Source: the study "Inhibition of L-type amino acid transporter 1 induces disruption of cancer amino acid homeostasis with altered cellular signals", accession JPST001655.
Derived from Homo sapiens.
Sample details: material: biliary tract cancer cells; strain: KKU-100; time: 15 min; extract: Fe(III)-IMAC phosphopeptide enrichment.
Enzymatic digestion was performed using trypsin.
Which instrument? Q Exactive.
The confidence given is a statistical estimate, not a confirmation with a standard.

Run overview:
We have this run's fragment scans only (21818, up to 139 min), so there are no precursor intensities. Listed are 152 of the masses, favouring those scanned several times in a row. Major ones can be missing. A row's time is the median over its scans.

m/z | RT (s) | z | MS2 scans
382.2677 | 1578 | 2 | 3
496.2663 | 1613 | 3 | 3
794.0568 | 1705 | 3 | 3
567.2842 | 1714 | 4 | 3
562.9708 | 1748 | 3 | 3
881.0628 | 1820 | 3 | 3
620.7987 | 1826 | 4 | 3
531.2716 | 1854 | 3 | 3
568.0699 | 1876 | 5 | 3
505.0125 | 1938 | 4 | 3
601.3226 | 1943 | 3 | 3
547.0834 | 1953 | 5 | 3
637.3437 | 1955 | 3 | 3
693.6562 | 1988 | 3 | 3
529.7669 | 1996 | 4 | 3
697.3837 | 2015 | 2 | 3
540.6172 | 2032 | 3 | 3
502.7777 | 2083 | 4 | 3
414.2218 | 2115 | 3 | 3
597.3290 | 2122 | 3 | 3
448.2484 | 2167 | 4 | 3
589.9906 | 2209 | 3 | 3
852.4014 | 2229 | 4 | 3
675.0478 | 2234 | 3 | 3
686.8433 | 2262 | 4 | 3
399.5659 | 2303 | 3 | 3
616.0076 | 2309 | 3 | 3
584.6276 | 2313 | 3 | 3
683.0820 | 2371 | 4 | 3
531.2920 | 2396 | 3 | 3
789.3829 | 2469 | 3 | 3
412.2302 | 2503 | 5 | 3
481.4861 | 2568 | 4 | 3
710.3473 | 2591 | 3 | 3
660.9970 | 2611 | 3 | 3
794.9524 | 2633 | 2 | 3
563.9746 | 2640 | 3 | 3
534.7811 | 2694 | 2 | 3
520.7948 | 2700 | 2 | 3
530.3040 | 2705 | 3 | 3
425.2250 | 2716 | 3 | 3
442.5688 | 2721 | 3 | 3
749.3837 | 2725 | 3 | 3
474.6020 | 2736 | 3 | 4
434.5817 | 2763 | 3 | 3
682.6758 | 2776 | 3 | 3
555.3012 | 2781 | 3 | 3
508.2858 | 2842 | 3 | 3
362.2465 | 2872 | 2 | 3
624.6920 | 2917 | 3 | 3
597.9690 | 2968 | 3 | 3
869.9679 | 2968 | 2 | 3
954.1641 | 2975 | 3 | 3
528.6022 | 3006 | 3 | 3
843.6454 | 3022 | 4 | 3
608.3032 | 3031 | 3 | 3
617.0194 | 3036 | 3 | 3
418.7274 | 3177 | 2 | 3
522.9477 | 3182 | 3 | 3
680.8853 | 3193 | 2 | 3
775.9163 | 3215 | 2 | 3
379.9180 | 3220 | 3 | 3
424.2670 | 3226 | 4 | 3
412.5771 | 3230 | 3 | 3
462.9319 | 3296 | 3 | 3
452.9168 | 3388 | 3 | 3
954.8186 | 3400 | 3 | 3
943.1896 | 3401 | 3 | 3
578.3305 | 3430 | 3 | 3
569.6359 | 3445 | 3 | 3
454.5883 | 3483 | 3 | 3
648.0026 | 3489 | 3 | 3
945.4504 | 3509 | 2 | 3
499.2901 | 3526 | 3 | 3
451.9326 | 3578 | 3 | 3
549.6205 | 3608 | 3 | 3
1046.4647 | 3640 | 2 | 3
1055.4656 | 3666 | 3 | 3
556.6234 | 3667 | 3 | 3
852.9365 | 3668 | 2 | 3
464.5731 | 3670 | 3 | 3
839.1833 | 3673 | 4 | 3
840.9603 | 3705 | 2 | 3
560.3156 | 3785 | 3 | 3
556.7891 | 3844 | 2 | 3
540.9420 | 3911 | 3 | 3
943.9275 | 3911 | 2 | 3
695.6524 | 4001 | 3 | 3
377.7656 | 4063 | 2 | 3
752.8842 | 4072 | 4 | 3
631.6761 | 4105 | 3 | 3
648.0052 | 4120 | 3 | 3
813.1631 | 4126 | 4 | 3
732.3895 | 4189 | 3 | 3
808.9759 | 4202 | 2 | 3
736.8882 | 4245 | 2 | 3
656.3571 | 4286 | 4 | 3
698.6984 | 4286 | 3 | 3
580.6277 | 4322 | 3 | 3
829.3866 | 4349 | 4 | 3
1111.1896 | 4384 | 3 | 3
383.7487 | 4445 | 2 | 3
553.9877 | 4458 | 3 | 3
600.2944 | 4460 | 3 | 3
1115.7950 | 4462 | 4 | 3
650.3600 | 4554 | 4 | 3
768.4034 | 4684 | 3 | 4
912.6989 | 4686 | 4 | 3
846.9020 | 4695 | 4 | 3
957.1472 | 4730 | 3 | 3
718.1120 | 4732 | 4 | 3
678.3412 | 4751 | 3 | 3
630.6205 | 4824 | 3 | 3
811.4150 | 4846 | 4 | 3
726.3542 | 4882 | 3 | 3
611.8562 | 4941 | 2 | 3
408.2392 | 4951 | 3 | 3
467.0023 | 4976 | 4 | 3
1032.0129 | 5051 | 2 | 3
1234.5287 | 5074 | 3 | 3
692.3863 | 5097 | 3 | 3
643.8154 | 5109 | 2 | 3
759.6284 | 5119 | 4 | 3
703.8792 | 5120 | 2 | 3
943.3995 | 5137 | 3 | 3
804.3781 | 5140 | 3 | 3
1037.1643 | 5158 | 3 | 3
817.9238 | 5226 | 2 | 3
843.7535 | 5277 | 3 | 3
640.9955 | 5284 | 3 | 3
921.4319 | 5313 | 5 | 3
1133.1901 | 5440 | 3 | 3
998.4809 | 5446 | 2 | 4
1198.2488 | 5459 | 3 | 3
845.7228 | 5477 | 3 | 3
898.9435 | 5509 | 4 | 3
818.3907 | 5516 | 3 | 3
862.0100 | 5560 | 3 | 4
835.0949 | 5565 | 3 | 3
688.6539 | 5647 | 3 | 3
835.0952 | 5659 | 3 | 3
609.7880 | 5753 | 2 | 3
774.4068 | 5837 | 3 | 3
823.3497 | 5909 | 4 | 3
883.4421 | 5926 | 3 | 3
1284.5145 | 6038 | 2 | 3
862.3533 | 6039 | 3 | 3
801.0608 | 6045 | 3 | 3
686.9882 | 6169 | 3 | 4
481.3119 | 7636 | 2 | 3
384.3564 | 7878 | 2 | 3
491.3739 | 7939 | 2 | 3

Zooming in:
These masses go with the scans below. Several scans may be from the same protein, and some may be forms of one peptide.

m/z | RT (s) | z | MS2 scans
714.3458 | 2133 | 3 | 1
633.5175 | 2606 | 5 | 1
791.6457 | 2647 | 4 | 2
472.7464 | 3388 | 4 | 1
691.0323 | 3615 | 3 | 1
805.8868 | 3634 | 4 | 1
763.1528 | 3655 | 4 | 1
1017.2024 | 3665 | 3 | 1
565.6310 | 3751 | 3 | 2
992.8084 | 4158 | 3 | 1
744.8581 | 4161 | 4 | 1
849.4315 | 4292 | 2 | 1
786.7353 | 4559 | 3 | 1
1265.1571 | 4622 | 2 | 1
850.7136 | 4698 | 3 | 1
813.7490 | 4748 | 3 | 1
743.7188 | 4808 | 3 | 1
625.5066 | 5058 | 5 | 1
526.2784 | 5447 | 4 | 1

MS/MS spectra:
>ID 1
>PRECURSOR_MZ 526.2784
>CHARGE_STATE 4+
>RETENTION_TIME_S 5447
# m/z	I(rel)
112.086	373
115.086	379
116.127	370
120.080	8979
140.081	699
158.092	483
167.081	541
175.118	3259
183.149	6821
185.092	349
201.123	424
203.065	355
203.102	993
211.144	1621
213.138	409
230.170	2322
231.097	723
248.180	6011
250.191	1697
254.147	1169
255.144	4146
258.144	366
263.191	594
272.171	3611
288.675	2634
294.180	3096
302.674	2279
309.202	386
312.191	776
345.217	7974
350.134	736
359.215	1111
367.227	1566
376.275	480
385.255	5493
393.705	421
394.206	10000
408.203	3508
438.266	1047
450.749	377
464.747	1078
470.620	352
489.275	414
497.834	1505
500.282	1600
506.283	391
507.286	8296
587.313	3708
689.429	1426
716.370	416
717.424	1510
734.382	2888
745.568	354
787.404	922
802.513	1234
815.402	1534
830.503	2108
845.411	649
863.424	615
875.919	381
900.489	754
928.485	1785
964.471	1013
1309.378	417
Plausible peptides:
1. (tmt)-HAS(ph)PILPITEFSDIPR | 99%
Source protein: Lamina-associated polypeptide 2, isoforms beta/gamma (TMPO, P42167)
Explained peaks:
m/z 175.118: y1 +R
m/z 272.171: y2 +P
m/z 385.255: y3 +I
m/z 500.282: y4 +D
m/z 587.313: y5 +S
m/z 734.382: y6 +F
m/z 863.424: y7 +E
m/z 964.471: y8 +T
m/z 367.227: b1 +(tmt)-H
m/z 438.266: b2 +A
m/z 815.402: b5 +S(ph)PI
m/z 408.203: b5^2
m/z 928.485: b6 +L
m/z 464.747: b6^2
m/z 158.092: y1-NH3
m/z 255.144: y2-NH3
m/z 716.370: y6-H2O
m/z 845.411: y7-H2O
m/z 507.286: b3-H3PO4
m/z 254.147: b3-H3PO4^2
m/z 302.674: b4-H3PO4^2
m/z 717.424: b5-H3PO4
m/z 359.215: b5-H3PO4^2
m/z 830.503: b6-H3PO4
m/z 787.404: a5
m/z 900.489: a6
m/z 183.149: PI-CO internal
m/z 203.065: SD internal
m/z 203.102: TE-CO internal
m/z 211.144: PI internal
m/z 231.097: TE internal
m/z 294.180: PIT-H2O internal
m/z 312.191: PIT internal
m/z 350.134: FSD internal
m/z 112.086: immonium R-NH3
m/z 120.080: immonium F
m/z 230.170: tag ion

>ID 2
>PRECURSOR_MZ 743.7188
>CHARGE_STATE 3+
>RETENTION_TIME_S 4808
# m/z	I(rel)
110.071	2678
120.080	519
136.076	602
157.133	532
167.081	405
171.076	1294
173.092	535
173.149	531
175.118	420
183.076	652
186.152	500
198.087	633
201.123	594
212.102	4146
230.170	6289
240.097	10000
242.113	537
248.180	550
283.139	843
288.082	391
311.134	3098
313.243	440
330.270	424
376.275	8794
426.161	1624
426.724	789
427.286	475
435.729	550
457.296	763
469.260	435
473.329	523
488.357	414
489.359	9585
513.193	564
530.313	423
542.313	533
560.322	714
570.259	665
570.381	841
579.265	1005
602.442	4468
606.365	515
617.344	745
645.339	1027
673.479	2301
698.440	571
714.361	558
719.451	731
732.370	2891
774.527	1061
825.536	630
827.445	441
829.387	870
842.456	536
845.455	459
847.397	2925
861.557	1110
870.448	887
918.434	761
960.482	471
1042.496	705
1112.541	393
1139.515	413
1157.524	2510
Plausible peptides:
1. (ac)-AS(ph)GADSK(tmt)GDDLSTAILK(tmt) | 99%
Source protein: Transitional endoplasmic reticulum ATPase (VCP, P55072)
Explained peaks:
m/z 376.275: y1 +K(tmt)
m/z 489.359: y2 +L
m/z 602.442: y3 +I
m/z 673.479: y4 +A
m/z 774.527: y5 +T
m/z 861.557: y6 +S
m/z 183.076: b2-H3PO4
m/z 240.097: b3-H3PO4
m/z 311.134: b4-H3PO4
m/z 426.161: b5-H3PO4
m/z 513.193: b6-H3PO4
m/z 870.448: b7-H3PO4
m/z 435.729: b7-H3PO4^2
m/z 1042.496: b9-H3PO4
m/z 1157.524: b10-H3PO4
m/z 579.265: b10-H3PO4^2
m/z 918.434: b16-H2O^2
m/z 173.092: TA internal
m/z 201.123: LS internal
m/z 288.082: GDD internal
m/z 530.313: K(tmt)GD internal
m/z 542.313: DSK(tmt)-H2O internal
m/z 560.322: DSK(tmt) internal
m/z 617.344: DSK(tmt)G internal
m/z 645.339: K(tmt)GDD internal
m/z 230.170: tag ion

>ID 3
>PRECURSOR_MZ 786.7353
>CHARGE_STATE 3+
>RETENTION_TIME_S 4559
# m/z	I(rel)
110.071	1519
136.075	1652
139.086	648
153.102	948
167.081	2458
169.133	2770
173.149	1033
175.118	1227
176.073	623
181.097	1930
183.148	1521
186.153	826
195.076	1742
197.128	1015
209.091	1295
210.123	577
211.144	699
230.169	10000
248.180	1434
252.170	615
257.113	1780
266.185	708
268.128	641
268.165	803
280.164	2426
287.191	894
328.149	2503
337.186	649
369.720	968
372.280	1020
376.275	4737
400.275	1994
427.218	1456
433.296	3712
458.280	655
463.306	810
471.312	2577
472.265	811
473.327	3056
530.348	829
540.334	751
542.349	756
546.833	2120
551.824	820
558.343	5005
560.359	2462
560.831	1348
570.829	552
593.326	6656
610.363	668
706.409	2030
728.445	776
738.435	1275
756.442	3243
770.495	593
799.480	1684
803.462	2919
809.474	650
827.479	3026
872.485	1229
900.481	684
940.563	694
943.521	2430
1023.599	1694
Plausible peptides:
1. (tmt)-GLASPTAIT(ph)PVAS(ph)PIC(cam)GK(tmt) | 99%
Source protein: Supervillin (SVIL, O95425)
Explained peaks:
m/z 376.275: y1 +K(tmt)
m/z 433.296: y2 +G
m/z 593.326: y3 +C(cam)
m/z 706.409: y4 +I
m/z 803.462: y5 +P
m/z 287.191: b1 +(tmt)-G
m/z 400.275: b2 +L
m/z 471.312: b3 +A
m/z 558.343: b4 +S
m/z 756.442: b6 +PT
m/z 827.479: b7 +A
m/z 940.563: b8 +I
m/z 872.485: y6-H3PO4
m/z 943.521: y7-H3PO4
m/z 472.265: y7-H3PO4^2
m/z 540.334: b4-H2O
m/z 738.435: b6-H2O
m/z 809.474: b7-H2O
m/z 1023.599: b9-H3PO4
m/z 372.280: a2
m/z 530.348: a4
m/z 728.445: a6
m/z 799.480: a7
m/z 169.133: PV-CO internal
m/z 183.148: PI-CO internal
m/z 197.128: PV internal
m/z 211.144: PI internal
m/z 268.165: PVA internal
m/z 230.169: tag ion

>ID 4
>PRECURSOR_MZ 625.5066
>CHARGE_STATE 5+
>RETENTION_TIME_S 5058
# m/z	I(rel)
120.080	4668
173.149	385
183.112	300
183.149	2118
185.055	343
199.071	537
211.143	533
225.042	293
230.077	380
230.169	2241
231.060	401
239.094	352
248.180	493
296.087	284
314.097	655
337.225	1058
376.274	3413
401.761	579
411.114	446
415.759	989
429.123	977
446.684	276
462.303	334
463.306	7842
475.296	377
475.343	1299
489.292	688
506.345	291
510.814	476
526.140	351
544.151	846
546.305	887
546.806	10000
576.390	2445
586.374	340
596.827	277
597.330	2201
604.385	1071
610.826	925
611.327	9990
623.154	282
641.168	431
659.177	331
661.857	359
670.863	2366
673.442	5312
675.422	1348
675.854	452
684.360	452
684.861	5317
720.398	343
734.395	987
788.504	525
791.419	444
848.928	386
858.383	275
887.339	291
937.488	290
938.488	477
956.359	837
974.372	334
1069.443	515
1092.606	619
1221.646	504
Plausible peptides:
1. (tmt)-K(tmt)GGEFDEFVNDDT(ph)DDDLPISK(tmt) | 99%
Source protein: RNA polymerase-associated protein CTR9 homolog (CTR9, Q6PD62)
Explained peaks:
m/z 376.274: y1 +K(tmt)
m/z 463.306: y2 +S
m/z 576.390: y3 +I
m/z 673.442: y4 +P
m/z 337.225: y4^2
m/z 415.759: b4^2
m/z 489.292: b5^2 +F
m/z 1092.606: b6 +D
m/z 546.806: b6^2
m/z 1221.646: b7 +E
m/z 611.327: b7^2
m/z 684.861: b8^2 +F
m/z 734.395: b9^2 +V
m/z 791.419: b10^2 +N
m/z 848.928: b11^2 +D
m/z 675.854: b8-H2O^2
m/z 183.149: LP-CO internal
m/z 211.143: LP internal
m/z 230.077: ND internal
m/z 231.060: DD internal
m/z 120.080: immonium F
m/z 230.169: tag ion

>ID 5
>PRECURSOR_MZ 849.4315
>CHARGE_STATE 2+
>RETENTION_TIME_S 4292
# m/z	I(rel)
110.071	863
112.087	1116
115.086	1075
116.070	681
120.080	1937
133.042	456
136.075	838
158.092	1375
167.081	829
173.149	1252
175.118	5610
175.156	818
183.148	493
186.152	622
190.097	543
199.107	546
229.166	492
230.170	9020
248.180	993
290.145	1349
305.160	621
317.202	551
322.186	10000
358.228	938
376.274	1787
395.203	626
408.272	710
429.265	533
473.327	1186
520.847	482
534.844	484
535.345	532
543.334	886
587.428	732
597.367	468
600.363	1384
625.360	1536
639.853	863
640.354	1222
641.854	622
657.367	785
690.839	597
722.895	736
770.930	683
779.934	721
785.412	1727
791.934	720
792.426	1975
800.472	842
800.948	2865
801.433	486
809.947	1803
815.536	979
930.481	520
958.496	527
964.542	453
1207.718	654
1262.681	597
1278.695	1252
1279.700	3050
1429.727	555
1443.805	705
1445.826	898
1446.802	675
Plausible peptides:
1. (tmt)-GAAGRPLELS(ph)DFR | 90%
Source protein: Lamina-associated polypeptide 2, isoforms beta/gamma (TMPO, P42167)
Explained peaks:
m/z 175.118: y1 +R
m/z 322.186: y2 +F
m/z 358.228: b2 +(tmt)-GA
m/z 429.265: b3 +A
m/z 158.092: y1-NH3
m/z 305.160: y2-NH3
m/z 958.496: y8-H3PO4
m/z 625.360: b5-NH3
m/z 964.542: b8-NH3
m/z 1278.695: b11-H3PO4
m/z 639.853: b11-H3PO4^2
m/z 112.087: immonium R-NH3
m/z 120.080: immonium F
m/z 230.170: tag ion
m/z 640.354: b11-H3PO4^2+i

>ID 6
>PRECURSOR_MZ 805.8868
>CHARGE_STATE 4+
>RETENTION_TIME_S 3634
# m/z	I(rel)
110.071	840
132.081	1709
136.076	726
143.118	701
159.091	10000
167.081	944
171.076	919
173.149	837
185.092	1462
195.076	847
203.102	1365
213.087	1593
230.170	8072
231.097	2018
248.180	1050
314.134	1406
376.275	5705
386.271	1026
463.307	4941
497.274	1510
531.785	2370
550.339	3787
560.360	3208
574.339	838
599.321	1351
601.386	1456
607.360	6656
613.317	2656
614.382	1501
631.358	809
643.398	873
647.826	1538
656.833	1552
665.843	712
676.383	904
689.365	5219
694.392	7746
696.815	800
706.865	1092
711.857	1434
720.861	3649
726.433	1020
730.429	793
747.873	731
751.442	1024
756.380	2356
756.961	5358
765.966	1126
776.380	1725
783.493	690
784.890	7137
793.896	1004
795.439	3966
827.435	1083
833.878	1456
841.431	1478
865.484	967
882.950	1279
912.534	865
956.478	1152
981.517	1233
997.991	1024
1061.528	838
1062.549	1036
Plausible peptides:
1. (tmt)-RVEHNQS(ph)YSQAGITETEWTSGSSK(tmt) | 98%
Source protein: Lamina-associated polypeptide 2, isoforms beta/gamma (TMPO, P42167)
Explained peaks:
m/z 376.275: y1 +K(tmt)
m/z 463.307: y2 +S
m/z 550.339: y3 +S
m/z 607.360: y4 +G
m/z 694.392: y5 +S
m/z 795.439: y6 +T
m/z 981.517: y7 +W
m/z 386.271: b1 +(tmt)-R
m/z 614.382: b3 +VE
m/z 751.442: b4 +H
m/z 865.484: b5 +N
m/z 497.274: b6^2 +Q
m/z 833.878: b12^2
m/z 676.383: y5-H2O
m/z 531.785: b7-H3PO4^2
m/z 613.317: b8-H3PO4^2
m/z 656.833: b9-H3PO4^2
m/z 696.815: b9-H2O^2
m/z 720.861: b10-H3PO4^2
m/z 756.380: b11-H3PO4^2
m/z 784.890: b12-H3PO4^2
m/z 841.431: b13-H3PO4^2
m/z 956.478: b15-H3PO4^2
m/z 203.102: TE-CO internal
m/z 213.087: TE-H2O internal
m/z 231.097: TE internal
m/z 110.071: immonium H
m/z 136.076: immonium Y
m/z 159.091: immonium W
m/z 230.170: tag ion

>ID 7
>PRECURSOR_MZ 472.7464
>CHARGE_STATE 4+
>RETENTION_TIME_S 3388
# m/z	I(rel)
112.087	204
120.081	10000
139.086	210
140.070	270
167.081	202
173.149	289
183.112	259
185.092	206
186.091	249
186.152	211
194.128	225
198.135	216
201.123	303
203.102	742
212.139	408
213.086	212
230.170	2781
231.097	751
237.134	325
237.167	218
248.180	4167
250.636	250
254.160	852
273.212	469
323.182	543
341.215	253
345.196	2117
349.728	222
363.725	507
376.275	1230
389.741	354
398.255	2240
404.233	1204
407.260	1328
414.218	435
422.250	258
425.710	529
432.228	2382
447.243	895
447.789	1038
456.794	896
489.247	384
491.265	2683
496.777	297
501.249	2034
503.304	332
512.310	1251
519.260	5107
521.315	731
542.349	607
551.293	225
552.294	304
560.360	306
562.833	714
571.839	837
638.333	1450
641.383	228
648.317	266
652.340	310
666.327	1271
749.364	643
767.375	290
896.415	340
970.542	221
Plausible peptides:
1. (tmt)-DSSFTEVPRS(ph)PK(tmt) | 99%
Source protein: Supervillin (SVIL, O95425)
Explained peaks:
m/z 376.275: y1 +K(tmt)
m/z 237.167: y2^2 +P
m/z 447.243: y5^2 +PRS(ph)
m/z 496.777: y6^2 +V
m/z 345.196: b1 +(tmt)-D
m/z 432.228: b2 +S
m/z 519.260: b3 +S
m/z 666.327: b4 +F
m/z 767.375: b5 +T
m/z 896.415: b6 +E
m/z 542.349: y3-H3PO4
m/z 349.728: y4-H3PO4^2
m/z 398.255: y5-H3PO4^2
m/z 447.789: y6-H3PO4^2
m/z 512.310: y7-H3PO4^2
m/z 552.294: y7-H2O^2
m/z 562.833: y8-H3PO4^2
m/z 414.218: b2-H2O
m/z 501.249: b3-H2O
m/z 648.317: b4-H2O
m/z 749.364: b5-H2O
m/z 404.233: a2
m/z 491.265: a3
m/z 638.333: a4
m/z 203.102: TE-CO internal
m/z 213.086: TE-H2O internal
m/z 231.097: TE internal
m/z 254.160: PR internal
m/z 112.087: immonium R-NH3
m/z 120.081: immonium F
m/z 230.170: tag ion

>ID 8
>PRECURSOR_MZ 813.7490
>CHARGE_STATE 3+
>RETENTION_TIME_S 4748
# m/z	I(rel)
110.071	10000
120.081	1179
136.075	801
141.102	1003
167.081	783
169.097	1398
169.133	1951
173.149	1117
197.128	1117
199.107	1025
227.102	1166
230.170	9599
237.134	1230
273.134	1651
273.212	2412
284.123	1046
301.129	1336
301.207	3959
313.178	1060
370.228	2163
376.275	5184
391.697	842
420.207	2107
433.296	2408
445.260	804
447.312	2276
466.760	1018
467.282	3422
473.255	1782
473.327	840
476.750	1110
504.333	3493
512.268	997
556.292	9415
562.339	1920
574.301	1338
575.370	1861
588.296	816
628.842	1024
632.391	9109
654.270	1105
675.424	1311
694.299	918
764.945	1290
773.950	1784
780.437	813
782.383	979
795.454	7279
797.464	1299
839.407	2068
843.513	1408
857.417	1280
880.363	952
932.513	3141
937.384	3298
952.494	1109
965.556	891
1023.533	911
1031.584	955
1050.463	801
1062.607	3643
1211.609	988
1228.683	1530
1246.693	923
Plausible peptides:
1. (tmt)-GGET(ph)PEGLATSVVHYGAGAK(tmt) | 99%
Source protein: Proline-rich protein 12 (PRR12, Q9ULL5)
Explained peaks:
m/z 376.275: y1 +K(tmt)
m/z 447.312: y2 +A
m/z 504.333: y3 +G
m/z 575.370: y4 +A
m/z 632.391: y5 +G
m/z 795.454: y6 +Y
m/z 932.513: y7 +H
m/z 466.760: y7^2
m/z 1031.584: y8 +V
m/z 780.437: y14^2
m/z 473.255: b3 +(tmt)-GGE
m/z 654.270: b4 +T(ph)
m/z 880.363: b6 +PE
m/z 937.384: b7 +G
m/z 1050.463: b8 +L
m/z 556.292: b4-H3PO4
m/z 782.383: b6-H3PO4
m/z 839.407: b7-H3PO4
m/z 952.494: b8-H3PO4
m/z 1023.533: b9-H3PO4
m/z 1211.609: b11-H3PO4
m/z 445.260: a3
m/z 199.107: PE-CO internal
m/z 227.102: PE internal
m/z 237.134: VH internal
m/z 273.134: HY-CO internal
m/z 284.123: PEG internal
m/z 301.129: HY internal
m/z 110.071: immonium H
m/z 136.075: immonium Y
m/z 230.170: tag ion

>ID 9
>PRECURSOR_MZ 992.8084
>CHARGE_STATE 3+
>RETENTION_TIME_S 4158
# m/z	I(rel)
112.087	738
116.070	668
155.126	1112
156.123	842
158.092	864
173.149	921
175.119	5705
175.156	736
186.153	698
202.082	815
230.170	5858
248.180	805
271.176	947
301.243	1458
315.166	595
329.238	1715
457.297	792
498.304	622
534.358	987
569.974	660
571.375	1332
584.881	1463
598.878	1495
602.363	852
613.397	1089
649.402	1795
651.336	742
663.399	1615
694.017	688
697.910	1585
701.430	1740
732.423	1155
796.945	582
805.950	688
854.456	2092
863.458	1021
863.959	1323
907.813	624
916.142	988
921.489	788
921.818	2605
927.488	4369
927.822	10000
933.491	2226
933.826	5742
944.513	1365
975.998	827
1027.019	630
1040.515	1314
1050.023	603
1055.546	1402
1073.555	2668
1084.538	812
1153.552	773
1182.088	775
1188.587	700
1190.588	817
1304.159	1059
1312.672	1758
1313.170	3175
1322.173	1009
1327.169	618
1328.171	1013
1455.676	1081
Plausible peptides:
1. (tmt)-VQRPK(tmt)EES(ph)S(ph)EDENEVSNILR | 99%
Source protein: OTU domain-containing protein 4 (OTUD4, Q01804)
Explained peaks:
m/z 175.119: y1 +R
m/z 602.363: y5
m/z 701.430: y6 +V
m/z 944.513: y8 +NE
m/z 1073.555: y9 +E
m/z 1188.587: y10 +D
m/z 329.238: b1 +(tmt)-V
m/z 457.297: b2 +Q
m/z 613.397: b3 +R
m/z 534.358: b5^2 +PK(tmt)
m/z 598.878: b6^2 +E
m/z 663.399: b7^2 +E
m/z 158.092: y1-NH3
m/z 271.176: y2-NH3
m/z 498.304: y4-NH3
m/z 927.488: y8-NH3
m/z 1055.546: y9-H2O
m/z 697.910: b8-H3PO4^2
m/z 301.243: a1
m/z 315.166: SNI internal
m/z 112.087: immonium R-NH3
m/z 230.170: tag ion

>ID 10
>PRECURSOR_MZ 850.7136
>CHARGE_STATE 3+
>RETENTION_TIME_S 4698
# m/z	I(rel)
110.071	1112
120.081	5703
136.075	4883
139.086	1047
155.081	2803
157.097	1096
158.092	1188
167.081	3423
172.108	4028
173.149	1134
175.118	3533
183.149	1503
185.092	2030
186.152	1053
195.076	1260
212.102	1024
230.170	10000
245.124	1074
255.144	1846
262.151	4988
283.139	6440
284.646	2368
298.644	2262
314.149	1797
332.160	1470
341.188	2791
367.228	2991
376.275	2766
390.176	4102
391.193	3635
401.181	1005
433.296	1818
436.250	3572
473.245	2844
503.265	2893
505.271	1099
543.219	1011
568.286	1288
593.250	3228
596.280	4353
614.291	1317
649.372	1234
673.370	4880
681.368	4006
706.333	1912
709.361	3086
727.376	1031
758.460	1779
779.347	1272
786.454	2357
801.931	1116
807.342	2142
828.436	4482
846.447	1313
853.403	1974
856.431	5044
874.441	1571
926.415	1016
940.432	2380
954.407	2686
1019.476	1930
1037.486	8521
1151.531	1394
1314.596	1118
Plausible peptides:
1. (tmt)-HS(ph)C(cam)IFPGQYNPSFISDESR | 99%
Source protein: Protein HEG homolog 1 (HEG1, Q9ULI3)
Explained peaks:
m/z 175.118: y1 +R
m/z 262.151: y2 +S
m/z 391.193: y3 +E
m/z 593.250: y5 +SD
m/z 706.333: y6 +I
m/z 853.403: y7 +F
m/z 940.432: y8 +S
m/z 1037.486: y9 +P
m/z 1151.531: y10 +N
m/z 1314.596: y11 +Y
m/z 367.228: b1 +(tmt)-H
m/z 807.342: b4 +S(ph)C(cam)I
m/z 954.407: b5 +F
m/z 158.092: y1-NH3
m/z 245.124: y2-NH3
m/z 1019.476: y9-H2O
m/z 436.250: b2-H3PO4
m/z 596.280: b3-H3PO4
m/z 298.644: b3-H3PO4^2
m/z 709.361: b4-H3PO4
m/z 856.431: b5-H3PO4
m/z 779.347: a4
m/z 926.415: a5
m/z 155.081: PG internal
m/z 157.097: PS-CO internal
m/z 167.081: PS-H2O internal
m/z 185.092: PS internal
m/z 212.102: NP internal
m/z 283.139: PGQ internal
m/z 314.149: PSF-H2O internal
m/z 332.160: PSF internal
m/z 110.071: immonium H
m/z 120.081: immonium F
m/z 136.075: immonium Y
m/z 230.170: tag ion

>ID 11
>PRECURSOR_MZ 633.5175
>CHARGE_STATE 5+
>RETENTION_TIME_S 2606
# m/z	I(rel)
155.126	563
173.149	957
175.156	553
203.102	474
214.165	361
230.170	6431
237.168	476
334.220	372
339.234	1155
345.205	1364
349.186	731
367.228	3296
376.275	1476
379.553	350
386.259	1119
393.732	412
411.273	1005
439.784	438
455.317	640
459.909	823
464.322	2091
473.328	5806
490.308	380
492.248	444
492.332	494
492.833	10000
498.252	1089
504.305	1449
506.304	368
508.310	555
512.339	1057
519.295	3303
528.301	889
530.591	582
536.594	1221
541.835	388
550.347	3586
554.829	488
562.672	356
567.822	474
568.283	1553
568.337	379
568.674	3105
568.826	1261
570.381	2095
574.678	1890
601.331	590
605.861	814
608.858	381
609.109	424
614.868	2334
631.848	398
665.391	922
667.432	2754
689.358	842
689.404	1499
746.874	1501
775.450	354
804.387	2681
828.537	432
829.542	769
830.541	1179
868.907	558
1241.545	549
Plausible peptides:
1. (tmt)-HPK(tmt)GEEGS(ph)DDDETENGPK(tmt)PK(tmt) at M+1 | 90%
Source protein: RNA polymerase-associated protein CTR9 homolog (CTR9, Q6PD62)
Explained peaks:
m/z 376.275: y1 +K(tmt)
m/z 473.328: y2 +P
m/z 237.168: y2^2
m/z 464.322: y4^2 +PK(tmt)
m/z 492.833: y5^2 +G
m/z 367.228: b1 +(tmt)-H
m/z 411.273: b3^2 +PK(tmt)
m/z 439.784: b4^2 +G
m/z 504.305: b5^2 +E
m/z 568.826: b6^2 +E
m/z 379.553: b6^3
m/z 455.317: y2-H2O
m/z 605.861: y7-NH3^2
m/z 631.848: b8-H3PO4^2
m/z 689.358: b9-H3PO4^2
m/z 746.874: b10-H3PO4^2
m/z 804.387: b11-H3PO4^2
m/z 868.907: b12-H3PO4^2
m/z 339.234: a1
m/z 512.339: PK(tmt)G internal
m/z 230.170: tag ion

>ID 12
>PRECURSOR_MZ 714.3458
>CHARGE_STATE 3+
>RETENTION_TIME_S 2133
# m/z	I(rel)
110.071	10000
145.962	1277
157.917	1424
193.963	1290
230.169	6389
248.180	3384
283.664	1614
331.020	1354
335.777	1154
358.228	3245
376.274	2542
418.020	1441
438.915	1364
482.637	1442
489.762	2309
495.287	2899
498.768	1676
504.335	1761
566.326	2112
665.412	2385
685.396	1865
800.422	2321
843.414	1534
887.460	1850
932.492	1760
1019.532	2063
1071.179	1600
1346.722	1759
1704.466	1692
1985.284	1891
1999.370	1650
Plausible peptides:
1. (tmt)-QHAFSSHSSGSQS(ph)QK(tmt) | 50%
2. (tmt)-QHAFSSHSSGS(ph)QSQK(tmt) | 25%
3. (tmt)-QHAFSSHSS(ph)GSQSQK(tmt) | 15%
4. (tmt)-QHAFSSHS(ph)SGSQSQK(tmt) | 5%
The doubt is over which residue is modified.
Source protein: OTU domain-containing protein 4 (OTUD4, Q01804)
Explained peaks (top candidate):
m/z 376.274: y1 +K(tmt)
m/z 504.335: y2 +Q
m/z 358.228: b1 +(tmt)-Q
m/z 495.287: b2 +H
m/z 566.326: b3 +A
m/z 283.664: b3^2
m/z 800.422: b5 +FS
m/z 887.460: b6 +S
m/z 932.492: y7-H3PO4
m/z 1019.532: y8-H3PO4
m/z 843.414: y14-H3PO4^2
m/z 110.071: immonium H
m/z 230.169: tag ion

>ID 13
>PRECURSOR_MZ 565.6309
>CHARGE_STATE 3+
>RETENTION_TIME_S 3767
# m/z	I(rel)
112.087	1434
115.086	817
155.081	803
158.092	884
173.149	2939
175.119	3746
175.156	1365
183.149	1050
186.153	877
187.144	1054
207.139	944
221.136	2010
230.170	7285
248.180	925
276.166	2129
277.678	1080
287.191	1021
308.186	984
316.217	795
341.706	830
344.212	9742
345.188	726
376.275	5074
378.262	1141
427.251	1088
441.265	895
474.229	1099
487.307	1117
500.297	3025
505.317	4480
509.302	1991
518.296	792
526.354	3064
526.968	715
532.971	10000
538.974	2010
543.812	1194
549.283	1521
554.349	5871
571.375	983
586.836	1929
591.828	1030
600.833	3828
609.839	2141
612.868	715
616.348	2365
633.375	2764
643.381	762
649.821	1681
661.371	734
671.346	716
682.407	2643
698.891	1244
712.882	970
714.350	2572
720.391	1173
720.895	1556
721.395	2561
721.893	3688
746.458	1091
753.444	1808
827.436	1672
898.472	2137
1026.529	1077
Plausible peptides:
1. (tmt)-GGPLQALTRES(ph)TR | 90%
2. (tmt)-GGPLQALT(ph)RESTR | 5%
The doubt is over which residue is modified.
Source protein: Lamina-associated polypeptide 2, isoforms beta/gamma (TMPO, P42167)
Explained peaks (top candidate):
m/z 175.119: y1 +R
m/z 276.166: y2 +T
m/z 287.191: b1 +(tmt)-G
m/z 344.212: b2 +G
m/z 441.265: b3 +P
m/z 554.349: b4 +L
m/z 682.407: b5 +Q
m/z 753.444: b6 +A
m/z 158.092: y1-NH3
m/z 345.188: y3-H3PO4
m/z 474.229: y4-H3PO4
m/z 661.371: b11-H3PO4^2
m/z 316.217: a2
m/z 526.354: a4
m/z 532.971: precursor-H3PO4^3
m/z 112.087: immonium R-NH3
m/z 230.170: tag ion

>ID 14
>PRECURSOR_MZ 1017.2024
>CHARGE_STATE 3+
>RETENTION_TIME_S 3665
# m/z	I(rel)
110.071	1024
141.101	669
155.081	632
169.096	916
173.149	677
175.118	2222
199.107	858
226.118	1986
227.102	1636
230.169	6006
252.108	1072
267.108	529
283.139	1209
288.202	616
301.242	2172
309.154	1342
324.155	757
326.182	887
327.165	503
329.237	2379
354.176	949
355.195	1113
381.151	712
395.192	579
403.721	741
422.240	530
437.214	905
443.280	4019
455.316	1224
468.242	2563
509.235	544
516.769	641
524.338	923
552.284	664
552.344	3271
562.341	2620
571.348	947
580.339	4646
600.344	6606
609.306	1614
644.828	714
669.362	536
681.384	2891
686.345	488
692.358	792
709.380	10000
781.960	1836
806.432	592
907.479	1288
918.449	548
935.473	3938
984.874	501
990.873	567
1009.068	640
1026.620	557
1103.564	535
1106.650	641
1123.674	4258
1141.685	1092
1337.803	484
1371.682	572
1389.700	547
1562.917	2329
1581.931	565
Plausible peptides:
1. (tmt)-VNHEPEPAGGATPGATLPK(tmt)S(ph)PSQLR | 99%
Source protein: Myc box-dependent-interacting protein 1 (BIN1, O00499)
Explained peaks:
m/z 175.118: y1 +R
m/z 288.202: y2 +L
m/z 600.344: y5 +PSQ
m/z 329.237: b1 +(tmt)-V
m/z 443.280: b2 +N
m/z 580.339: b3 +H
m/z 709.380: b4 +E
m/z 355.195: b4^2
m/z 806.432: b5 +P
m/z 403.721: b5^2
m/z 935.473: b6 +E
m/z 468.242: b6^2
m/z 516.769: b7^2 +P
m/z 1103.564: b8 +A
m/z 552.284: b8^2
m/z 609.306: b10^2 +GG
m/z 644.828: b11^2 +A
m/z 1389.700: b12 +T
m/z 669.362: y6-H3PO4
m/z 1026.620: y7-H3PO4
m/z 1123.674: y8-H3PO4
m/z 1337.803: y10-H3PO4
m/z 1562.917: y13-H3PO4
m/z 781.960: y13-H3PO4^2
m/z 1009.068: y19-H3PO4^2
m/z 692.358: b4-NH3
m/z 918.449: b6-NH3
m/z 1371.682: b12-H2O
m/z 686.345: b12-H2O^2
m/z 301.242: a1
m/z 552.344: a3
m/z 681.384: a4
m/z 907.479: a6
m/z 141.101: PA-CO internal
m/z 155.081: PG internal
m/z 169.096: PA internal
m/z 199.107: TP internal
m/z 226.118: PAG internal
m/z 227.102: EP internal
m/z 252.108: NH internal
m/z 267.108: HE internal
m/z 283.139: PAGG internal
m/z 324.155: PEP internal
m/z 327.165: GATP internal
m/z 354.176: PAGGA internal
m/z 381.151: NHE internal
m/z 395.192: PEPA internal
m/z 455.316: PK(tmt) internal
m/z 509.235: PEPAGG internal
m/z 110.071: immonium H
m/z 230.169: tag ion

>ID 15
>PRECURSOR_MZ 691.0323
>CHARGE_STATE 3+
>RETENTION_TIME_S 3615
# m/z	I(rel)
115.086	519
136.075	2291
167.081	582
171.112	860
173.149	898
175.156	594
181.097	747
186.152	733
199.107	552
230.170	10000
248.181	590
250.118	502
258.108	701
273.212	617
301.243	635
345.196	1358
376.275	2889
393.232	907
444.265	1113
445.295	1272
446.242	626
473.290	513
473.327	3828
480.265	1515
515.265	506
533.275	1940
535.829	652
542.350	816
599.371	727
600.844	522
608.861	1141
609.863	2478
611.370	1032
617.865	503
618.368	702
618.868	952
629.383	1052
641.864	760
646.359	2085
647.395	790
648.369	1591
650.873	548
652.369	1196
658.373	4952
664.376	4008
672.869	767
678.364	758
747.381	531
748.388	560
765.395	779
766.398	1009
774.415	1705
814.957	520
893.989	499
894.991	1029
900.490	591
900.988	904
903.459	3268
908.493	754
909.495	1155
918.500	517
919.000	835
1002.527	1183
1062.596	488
Plausible peptides:
1. (tmt)-DTSIQEVVSRPSS(ph)K(tmt) | 80%
2. (tmt)-DTSIQEVVS(ph)RPSSK(tmt) | 10%
3. (tmt)-DTSIQEVVSRPS(ph)SK(tmt) | 10%
The doubt is over which residue is modified.
Source protein: MAP7 domain-containing protein 3 (MAP7D3, Q8IWC1)
Explained peaks (top candidate):
m/z 376.275: y1 +K(tmt)
m/z 345.196: b1 +(tmt)-D
m/z 446.242: b2 +T
m/z 533.275: b3 +S
m/z 646.359: b4 +I
m/z 774.415: b5 +Q
m/z 903.459: b6 +E
m/z 1002.527: b7 +V
m/z 672.869: b10^2 +VSR
m/z 445.295: y2-H3PO4
m/z 629.383: y4-H3PO4
m/z 535.829: y8-H3PO4^2
m/z 664.376: y10-H3PO4^2
m/z 814.957: y13-H3PO4^2
m/z 515.265: b3-H2O
m/z 618.368: a4
m/z 658.373: precursor-H3PO4^3
m/z 230.170: tag ion

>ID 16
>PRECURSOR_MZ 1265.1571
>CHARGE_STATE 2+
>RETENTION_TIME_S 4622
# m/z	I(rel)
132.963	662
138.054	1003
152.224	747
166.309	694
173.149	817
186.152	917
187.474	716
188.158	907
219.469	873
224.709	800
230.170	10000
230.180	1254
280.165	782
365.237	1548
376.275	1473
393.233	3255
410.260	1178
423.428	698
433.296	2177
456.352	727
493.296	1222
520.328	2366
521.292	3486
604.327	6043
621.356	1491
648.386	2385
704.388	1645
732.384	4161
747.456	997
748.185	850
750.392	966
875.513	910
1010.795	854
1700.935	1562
Plausible peptides:
1. (tmt)-YQT(ph)QPVTLGEVEQVQSGK(tmt) | 65%
2. (tmt)-YQTQPVT(ph)LGEVEQVQSGK(tmt) | 30%
The doubt is over which residue is modified.
Source protein: Supervillin (SVIL, O95425)
Explained peaks (top candidate):
m/z 376.275: y1 +K(tmt)
m/z 433.296: y2 +G
m/z 520.328: y3 +S
m/z 648.386: y4 +Q
m/z 747.456: y5 +V
m/z 875.513: y6 +Q
m/z 393.233: b1 +(tmt)-Y
m/z 521.292: b2 +Q
m/z 604.327: b3-H3PO4
m/z 732.384: b4-H3PO4
m/z 365.237: a1
m/z 493.296: a2
m/z 230.170: tag ion

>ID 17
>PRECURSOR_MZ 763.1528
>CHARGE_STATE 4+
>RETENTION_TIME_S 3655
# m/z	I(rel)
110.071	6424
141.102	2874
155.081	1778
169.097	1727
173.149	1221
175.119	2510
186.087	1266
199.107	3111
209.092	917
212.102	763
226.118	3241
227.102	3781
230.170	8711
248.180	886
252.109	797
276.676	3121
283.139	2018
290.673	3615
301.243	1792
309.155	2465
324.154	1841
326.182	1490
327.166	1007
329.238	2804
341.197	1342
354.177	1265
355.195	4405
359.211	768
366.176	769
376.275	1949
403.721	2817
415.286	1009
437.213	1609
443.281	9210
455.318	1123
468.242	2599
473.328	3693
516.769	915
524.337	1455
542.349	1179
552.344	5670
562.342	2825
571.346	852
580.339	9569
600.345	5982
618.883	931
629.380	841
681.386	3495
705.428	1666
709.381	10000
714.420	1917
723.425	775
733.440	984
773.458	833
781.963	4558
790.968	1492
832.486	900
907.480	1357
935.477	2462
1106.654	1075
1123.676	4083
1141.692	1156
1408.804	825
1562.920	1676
The same neutral mass as scan 14, at another charge and at about the same time. Recurring here: scan 14's b4, b4^2, b5^2, b6, b6^2, b7^2, y1 and y5.
Plausible peptides:
1. (tmt)-VNHEPEPAGGATPGATLPK(tmt)S(ph)PSQLR | 99%
Source protein: Myc box-dependent-interacting protein 1 (BIN1, O00499)
Explained peaks:
m/z 175.119: y1 +R
m/z 600.345: y5
m/z 329.238: b1 +(tmt)-V
m/z 443.281: b2 +N
m/z 580.339: b3 +H
m/z 290.673: b3^2
m/z 709.381: b4 +E
m/z 355.195: b4^2
m/z 403.721: b5^2 +P
m/z 935.477: b6 +E
m/z 468.242: b6^2
m/z 516.769: b7^2 +P
m/z 1123.676: y8-H3PO4
m/z 562.342: y8-H3PO4^2
m/z 618.883: y9-H3PO4^2
m/z 733.440: y12-H3PO4^2
m/z 1562.920: y13-H3PO4
m/z 781.963: y13-H3PO4^2
m/z 832.486: y14-H3PO4^2
m/z 301.243: a1
m/z 415.286: a2
m/z 552.344: a3
m/z 681.386: a4
m/z 907.480: a6
m/z 141.102: PA-CO internal
m/z 155.081: PG internal
m/z 169.097: PA internal
m/z 186.087: AGG internal
m/z 199.107: TP internal
m/z 209.092: EP-H2O internal
m/z 226.118: PAG internal
m/z 227.102: EP internal
m/z 252.109: NH internal
m/z 283.139: PAGG internal
m/z 324.154: PEP internal
m/z 327.166: GATP internal
m/z 354.177: PAGGA internal
m/z 455.318: PK(tmt) internal
m/z 110.071: immonium H
m/z 230.170: tag ion

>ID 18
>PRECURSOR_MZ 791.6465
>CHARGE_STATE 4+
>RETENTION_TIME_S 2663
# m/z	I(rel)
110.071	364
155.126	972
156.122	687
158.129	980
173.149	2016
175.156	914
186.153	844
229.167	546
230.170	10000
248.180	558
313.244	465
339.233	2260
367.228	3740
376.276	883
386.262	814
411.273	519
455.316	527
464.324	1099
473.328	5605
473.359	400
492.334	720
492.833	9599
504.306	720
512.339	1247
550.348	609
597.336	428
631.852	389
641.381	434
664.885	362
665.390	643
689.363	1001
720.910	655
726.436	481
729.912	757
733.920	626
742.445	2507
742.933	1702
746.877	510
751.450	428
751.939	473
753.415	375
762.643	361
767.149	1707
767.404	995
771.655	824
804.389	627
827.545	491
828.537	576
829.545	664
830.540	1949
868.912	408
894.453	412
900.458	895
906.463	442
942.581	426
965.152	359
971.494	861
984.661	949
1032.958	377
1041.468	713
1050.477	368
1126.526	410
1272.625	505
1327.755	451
Plausible peptides:
1. (tmt)-HPK(tmt)GEEGS(ph)DDDETEN(deam)GPK(tmt)PK(tmt) | 90%
Source protein: RNA polymerase-associated protein CTR9 homolog (CTR9, Q6PD62)
Explained peaks:
m/z 376.276: y1 +K(tmt)
m/z 473.328: y2 +P
m/z 464.324: y4^2 +PK(tmt)
m/z 984.661: y5 +G
m/z 492.833: y5^2
m/z 550.348: y6^2 +N(deam)
m/z 665.390: y8^2 +TE
m/z 729.912: y9^2 +E
m/z 367.228: b1 +(tmt)-H
m/z 411.273: b3^2 +PK(tmt)
m/z 504.306: b5^2 +GE
m/z 597.336: b7^2 +EG
m/z 455.316: y2-H2O
m/z 720.910: y9-H2O^2
m/z 631.852: b8-H3PO4^2
m/z 689.363: b9-H3PO4^2
m/z 746.877: b10-H3PO4^2
m/z 804.389: b11-H3PO4^2
m/z 868.912: b12-H3PO4^2
m/z 1041.468: b15-H3PO4^2
m/z 339.233: a1
m/z 767.149: precursor-H3PO4^4
m/z 512.339: PK(tmt)G internal
m/z 641.381: PK(tmt)GE internal
m/z 110.071: immonium H
m/z 230.170: tag ion
m/z 767.404: precursor-H3PO4^4+i

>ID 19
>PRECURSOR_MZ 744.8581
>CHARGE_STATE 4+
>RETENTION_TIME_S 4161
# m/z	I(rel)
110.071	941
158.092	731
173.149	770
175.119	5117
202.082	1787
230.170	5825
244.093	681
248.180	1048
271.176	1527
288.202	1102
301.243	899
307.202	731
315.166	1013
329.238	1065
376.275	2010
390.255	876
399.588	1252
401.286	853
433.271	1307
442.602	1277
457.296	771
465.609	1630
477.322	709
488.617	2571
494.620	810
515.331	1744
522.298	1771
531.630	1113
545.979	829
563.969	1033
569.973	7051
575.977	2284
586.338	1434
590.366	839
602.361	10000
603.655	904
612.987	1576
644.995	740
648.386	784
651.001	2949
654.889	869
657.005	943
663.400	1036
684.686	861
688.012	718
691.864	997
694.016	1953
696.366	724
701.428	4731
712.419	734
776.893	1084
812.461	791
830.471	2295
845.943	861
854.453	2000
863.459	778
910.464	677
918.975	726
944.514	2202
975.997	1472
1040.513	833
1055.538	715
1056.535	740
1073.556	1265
The same neutral mass as scan 9, at another charge and at about the same time. The peaks in common include scan 9's b1, b2, b7^2, y1, y5, y6, y8 and y9.
Plausible peptides:
1. (tmt)-VQRPK(tmt)EES(ph)S(ph)EDENEVSNILR | 99%
Source protein: OTU domain-containing protein 4 (OTUD4, Q01804)
Explained peaks:
m/z 175.119: y1 +R
m/z 288.202: y2 +L
m/z 401.286: y3 +I
m/z 515.331: y4 +N
m/z 602.361: y5 +S
m/z 701.428: y6 +V
m/z 830.471: y7 +E
m/z 944.514: y8 +N
m/z 1073.556: y9 +E
m/z 329.238: b1 +(tmt)-V
m/z 457.296: b2 +Q
m/z 307.202: b3^2 +R
m/z 399.588: b6^3 +PK(tmt)E
m/z 663.400: b7^2 +E
m/z 442.602: b7^3
m/z 158.092: y1-NH3
m/z 271.176: y2-NH3
m/z 812.461: y7-H2O
m/z 1055.538: y9-H2O
m/z 1056.535: y9-NH3
m/z 590.366: b6-NH3^2
m/z 654.889: b7-NH3^2
m/z 301.243: a1
m/z 202.082: SN internal
m/z 244.093: EN internal
m/z 315.166: SNI internal
m/z 230.170: tag ion

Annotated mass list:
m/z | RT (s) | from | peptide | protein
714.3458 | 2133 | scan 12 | (tmt)-QHAFSSHSSGSQS(ph)QK(tmt) (site uncertain) | OTUD4
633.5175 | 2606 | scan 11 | (tmt)-HPK(tmt)GEEGS(ph)DDDETENGPK(tmt)PK(tmt) at M+1 | CTR9
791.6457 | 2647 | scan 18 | (tmt)-HPK(tmt)GEEGS(ph)DDDETEN(deam)GPK(tmt)PK(tmt) | CTR9
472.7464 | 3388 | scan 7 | (tmt)-DSSFTEVPRS(ph)PK(tmt) | SVIL
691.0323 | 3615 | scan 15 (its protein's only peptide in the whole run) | (tmt)-DTSIQEVVSRPSS(ph)K(tmt) (site uncertain) | MAP7D3 (rests on one peptide)
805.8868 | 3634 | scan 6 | (tmt)-RVEHNQS(ph)YSQAGITETEWTSGSSK(tmt) | TMPO
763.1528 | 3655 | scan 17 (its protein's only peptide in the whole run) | (tmt)-VNHEPEPAGGATPGATLPK(tmt)S(ph)PSQLR | BIN1 (rests on one peptide)
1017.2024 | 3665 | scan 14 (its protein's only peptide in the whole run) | (tmt)-VNHEPEPAGGATPGATLPK(tmt)S(ph)PSQLR | BIN1 (rests on one peptide)
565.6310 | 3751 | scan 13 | (tmt)-GGPLQALTRES(ph)TR (site uncertain) | TMPO
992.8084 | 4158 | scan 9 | (tmt)-VQRPK(tmt)EES(ph)S(ph)EDENEVSNILR | OTUD4
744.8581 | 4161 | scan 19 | (tmt)-VQRPK(tmt)EES(ph)S(ph)EDENEVSNILR | OTUD4
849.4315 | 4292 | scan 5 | (tmt)-GAAGRPLELS(ph)DFR | TMPO
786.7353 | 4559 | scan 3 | (tmt)-GLASPTAIT(ph)PVAS(ph)PIC(cam)GK(tmt) | SVIL
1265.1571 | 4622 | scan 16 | (tmt)-YQT(ph)QPVTLGEVEQVQSGK(tmt) (site uncertain) | SVIL
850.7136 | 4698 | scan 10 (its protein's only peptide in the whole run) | (tmt)-HS(ph)C(cam)IFPGQYNPSFISDESR | HEG1 (rests on one peptide)
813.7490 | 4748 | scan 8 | (tmt)-GGET(ph)PEGLATSVVHYGAGAK(tmt) | PRR12
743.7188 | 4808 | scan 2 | (ac)-AS(ph)GADSK(tmt)GDDLSTAILK(tmt) | VCP
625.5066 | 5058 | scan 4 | (tmt)-K(tmt)GGEFDEFVNDDT(ph)DDDLPISK(tmt) | CTR9
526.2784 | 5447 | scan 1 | (tmt)-HAS(ph)PILPITEFSDIPR | TMPO

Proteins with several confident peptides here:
- Scans 1, 5, 6 and 13: 4 peptides of Lamina-associated polypeptide 2, isoforms beta/gamma (TMPO, P42167). These scans cover residues 216-252, 304-319 and 369-381 of its 454 residues.
- Scans 3, 7 and 16: 3 peptides of Supervillin (SVIL, O95425). These scans cover residues 236-247, 850-867 and 1222-1239 of its 2214 residues.
- Scans 4, 11 and 18: 2 peptides of RNA polymerase-associated protein CTR9 homolog (CTR9, Q6PD62). These scans cover residues 913-933 and 963-982 of its 1173 residues.
- Scans 9, 12 and 19: 2 peptides of OTU domain-containing protein 4 (OTUD4, Q01804). These scans cover residues 389-403 and 1016-1035 of its 1114 residues.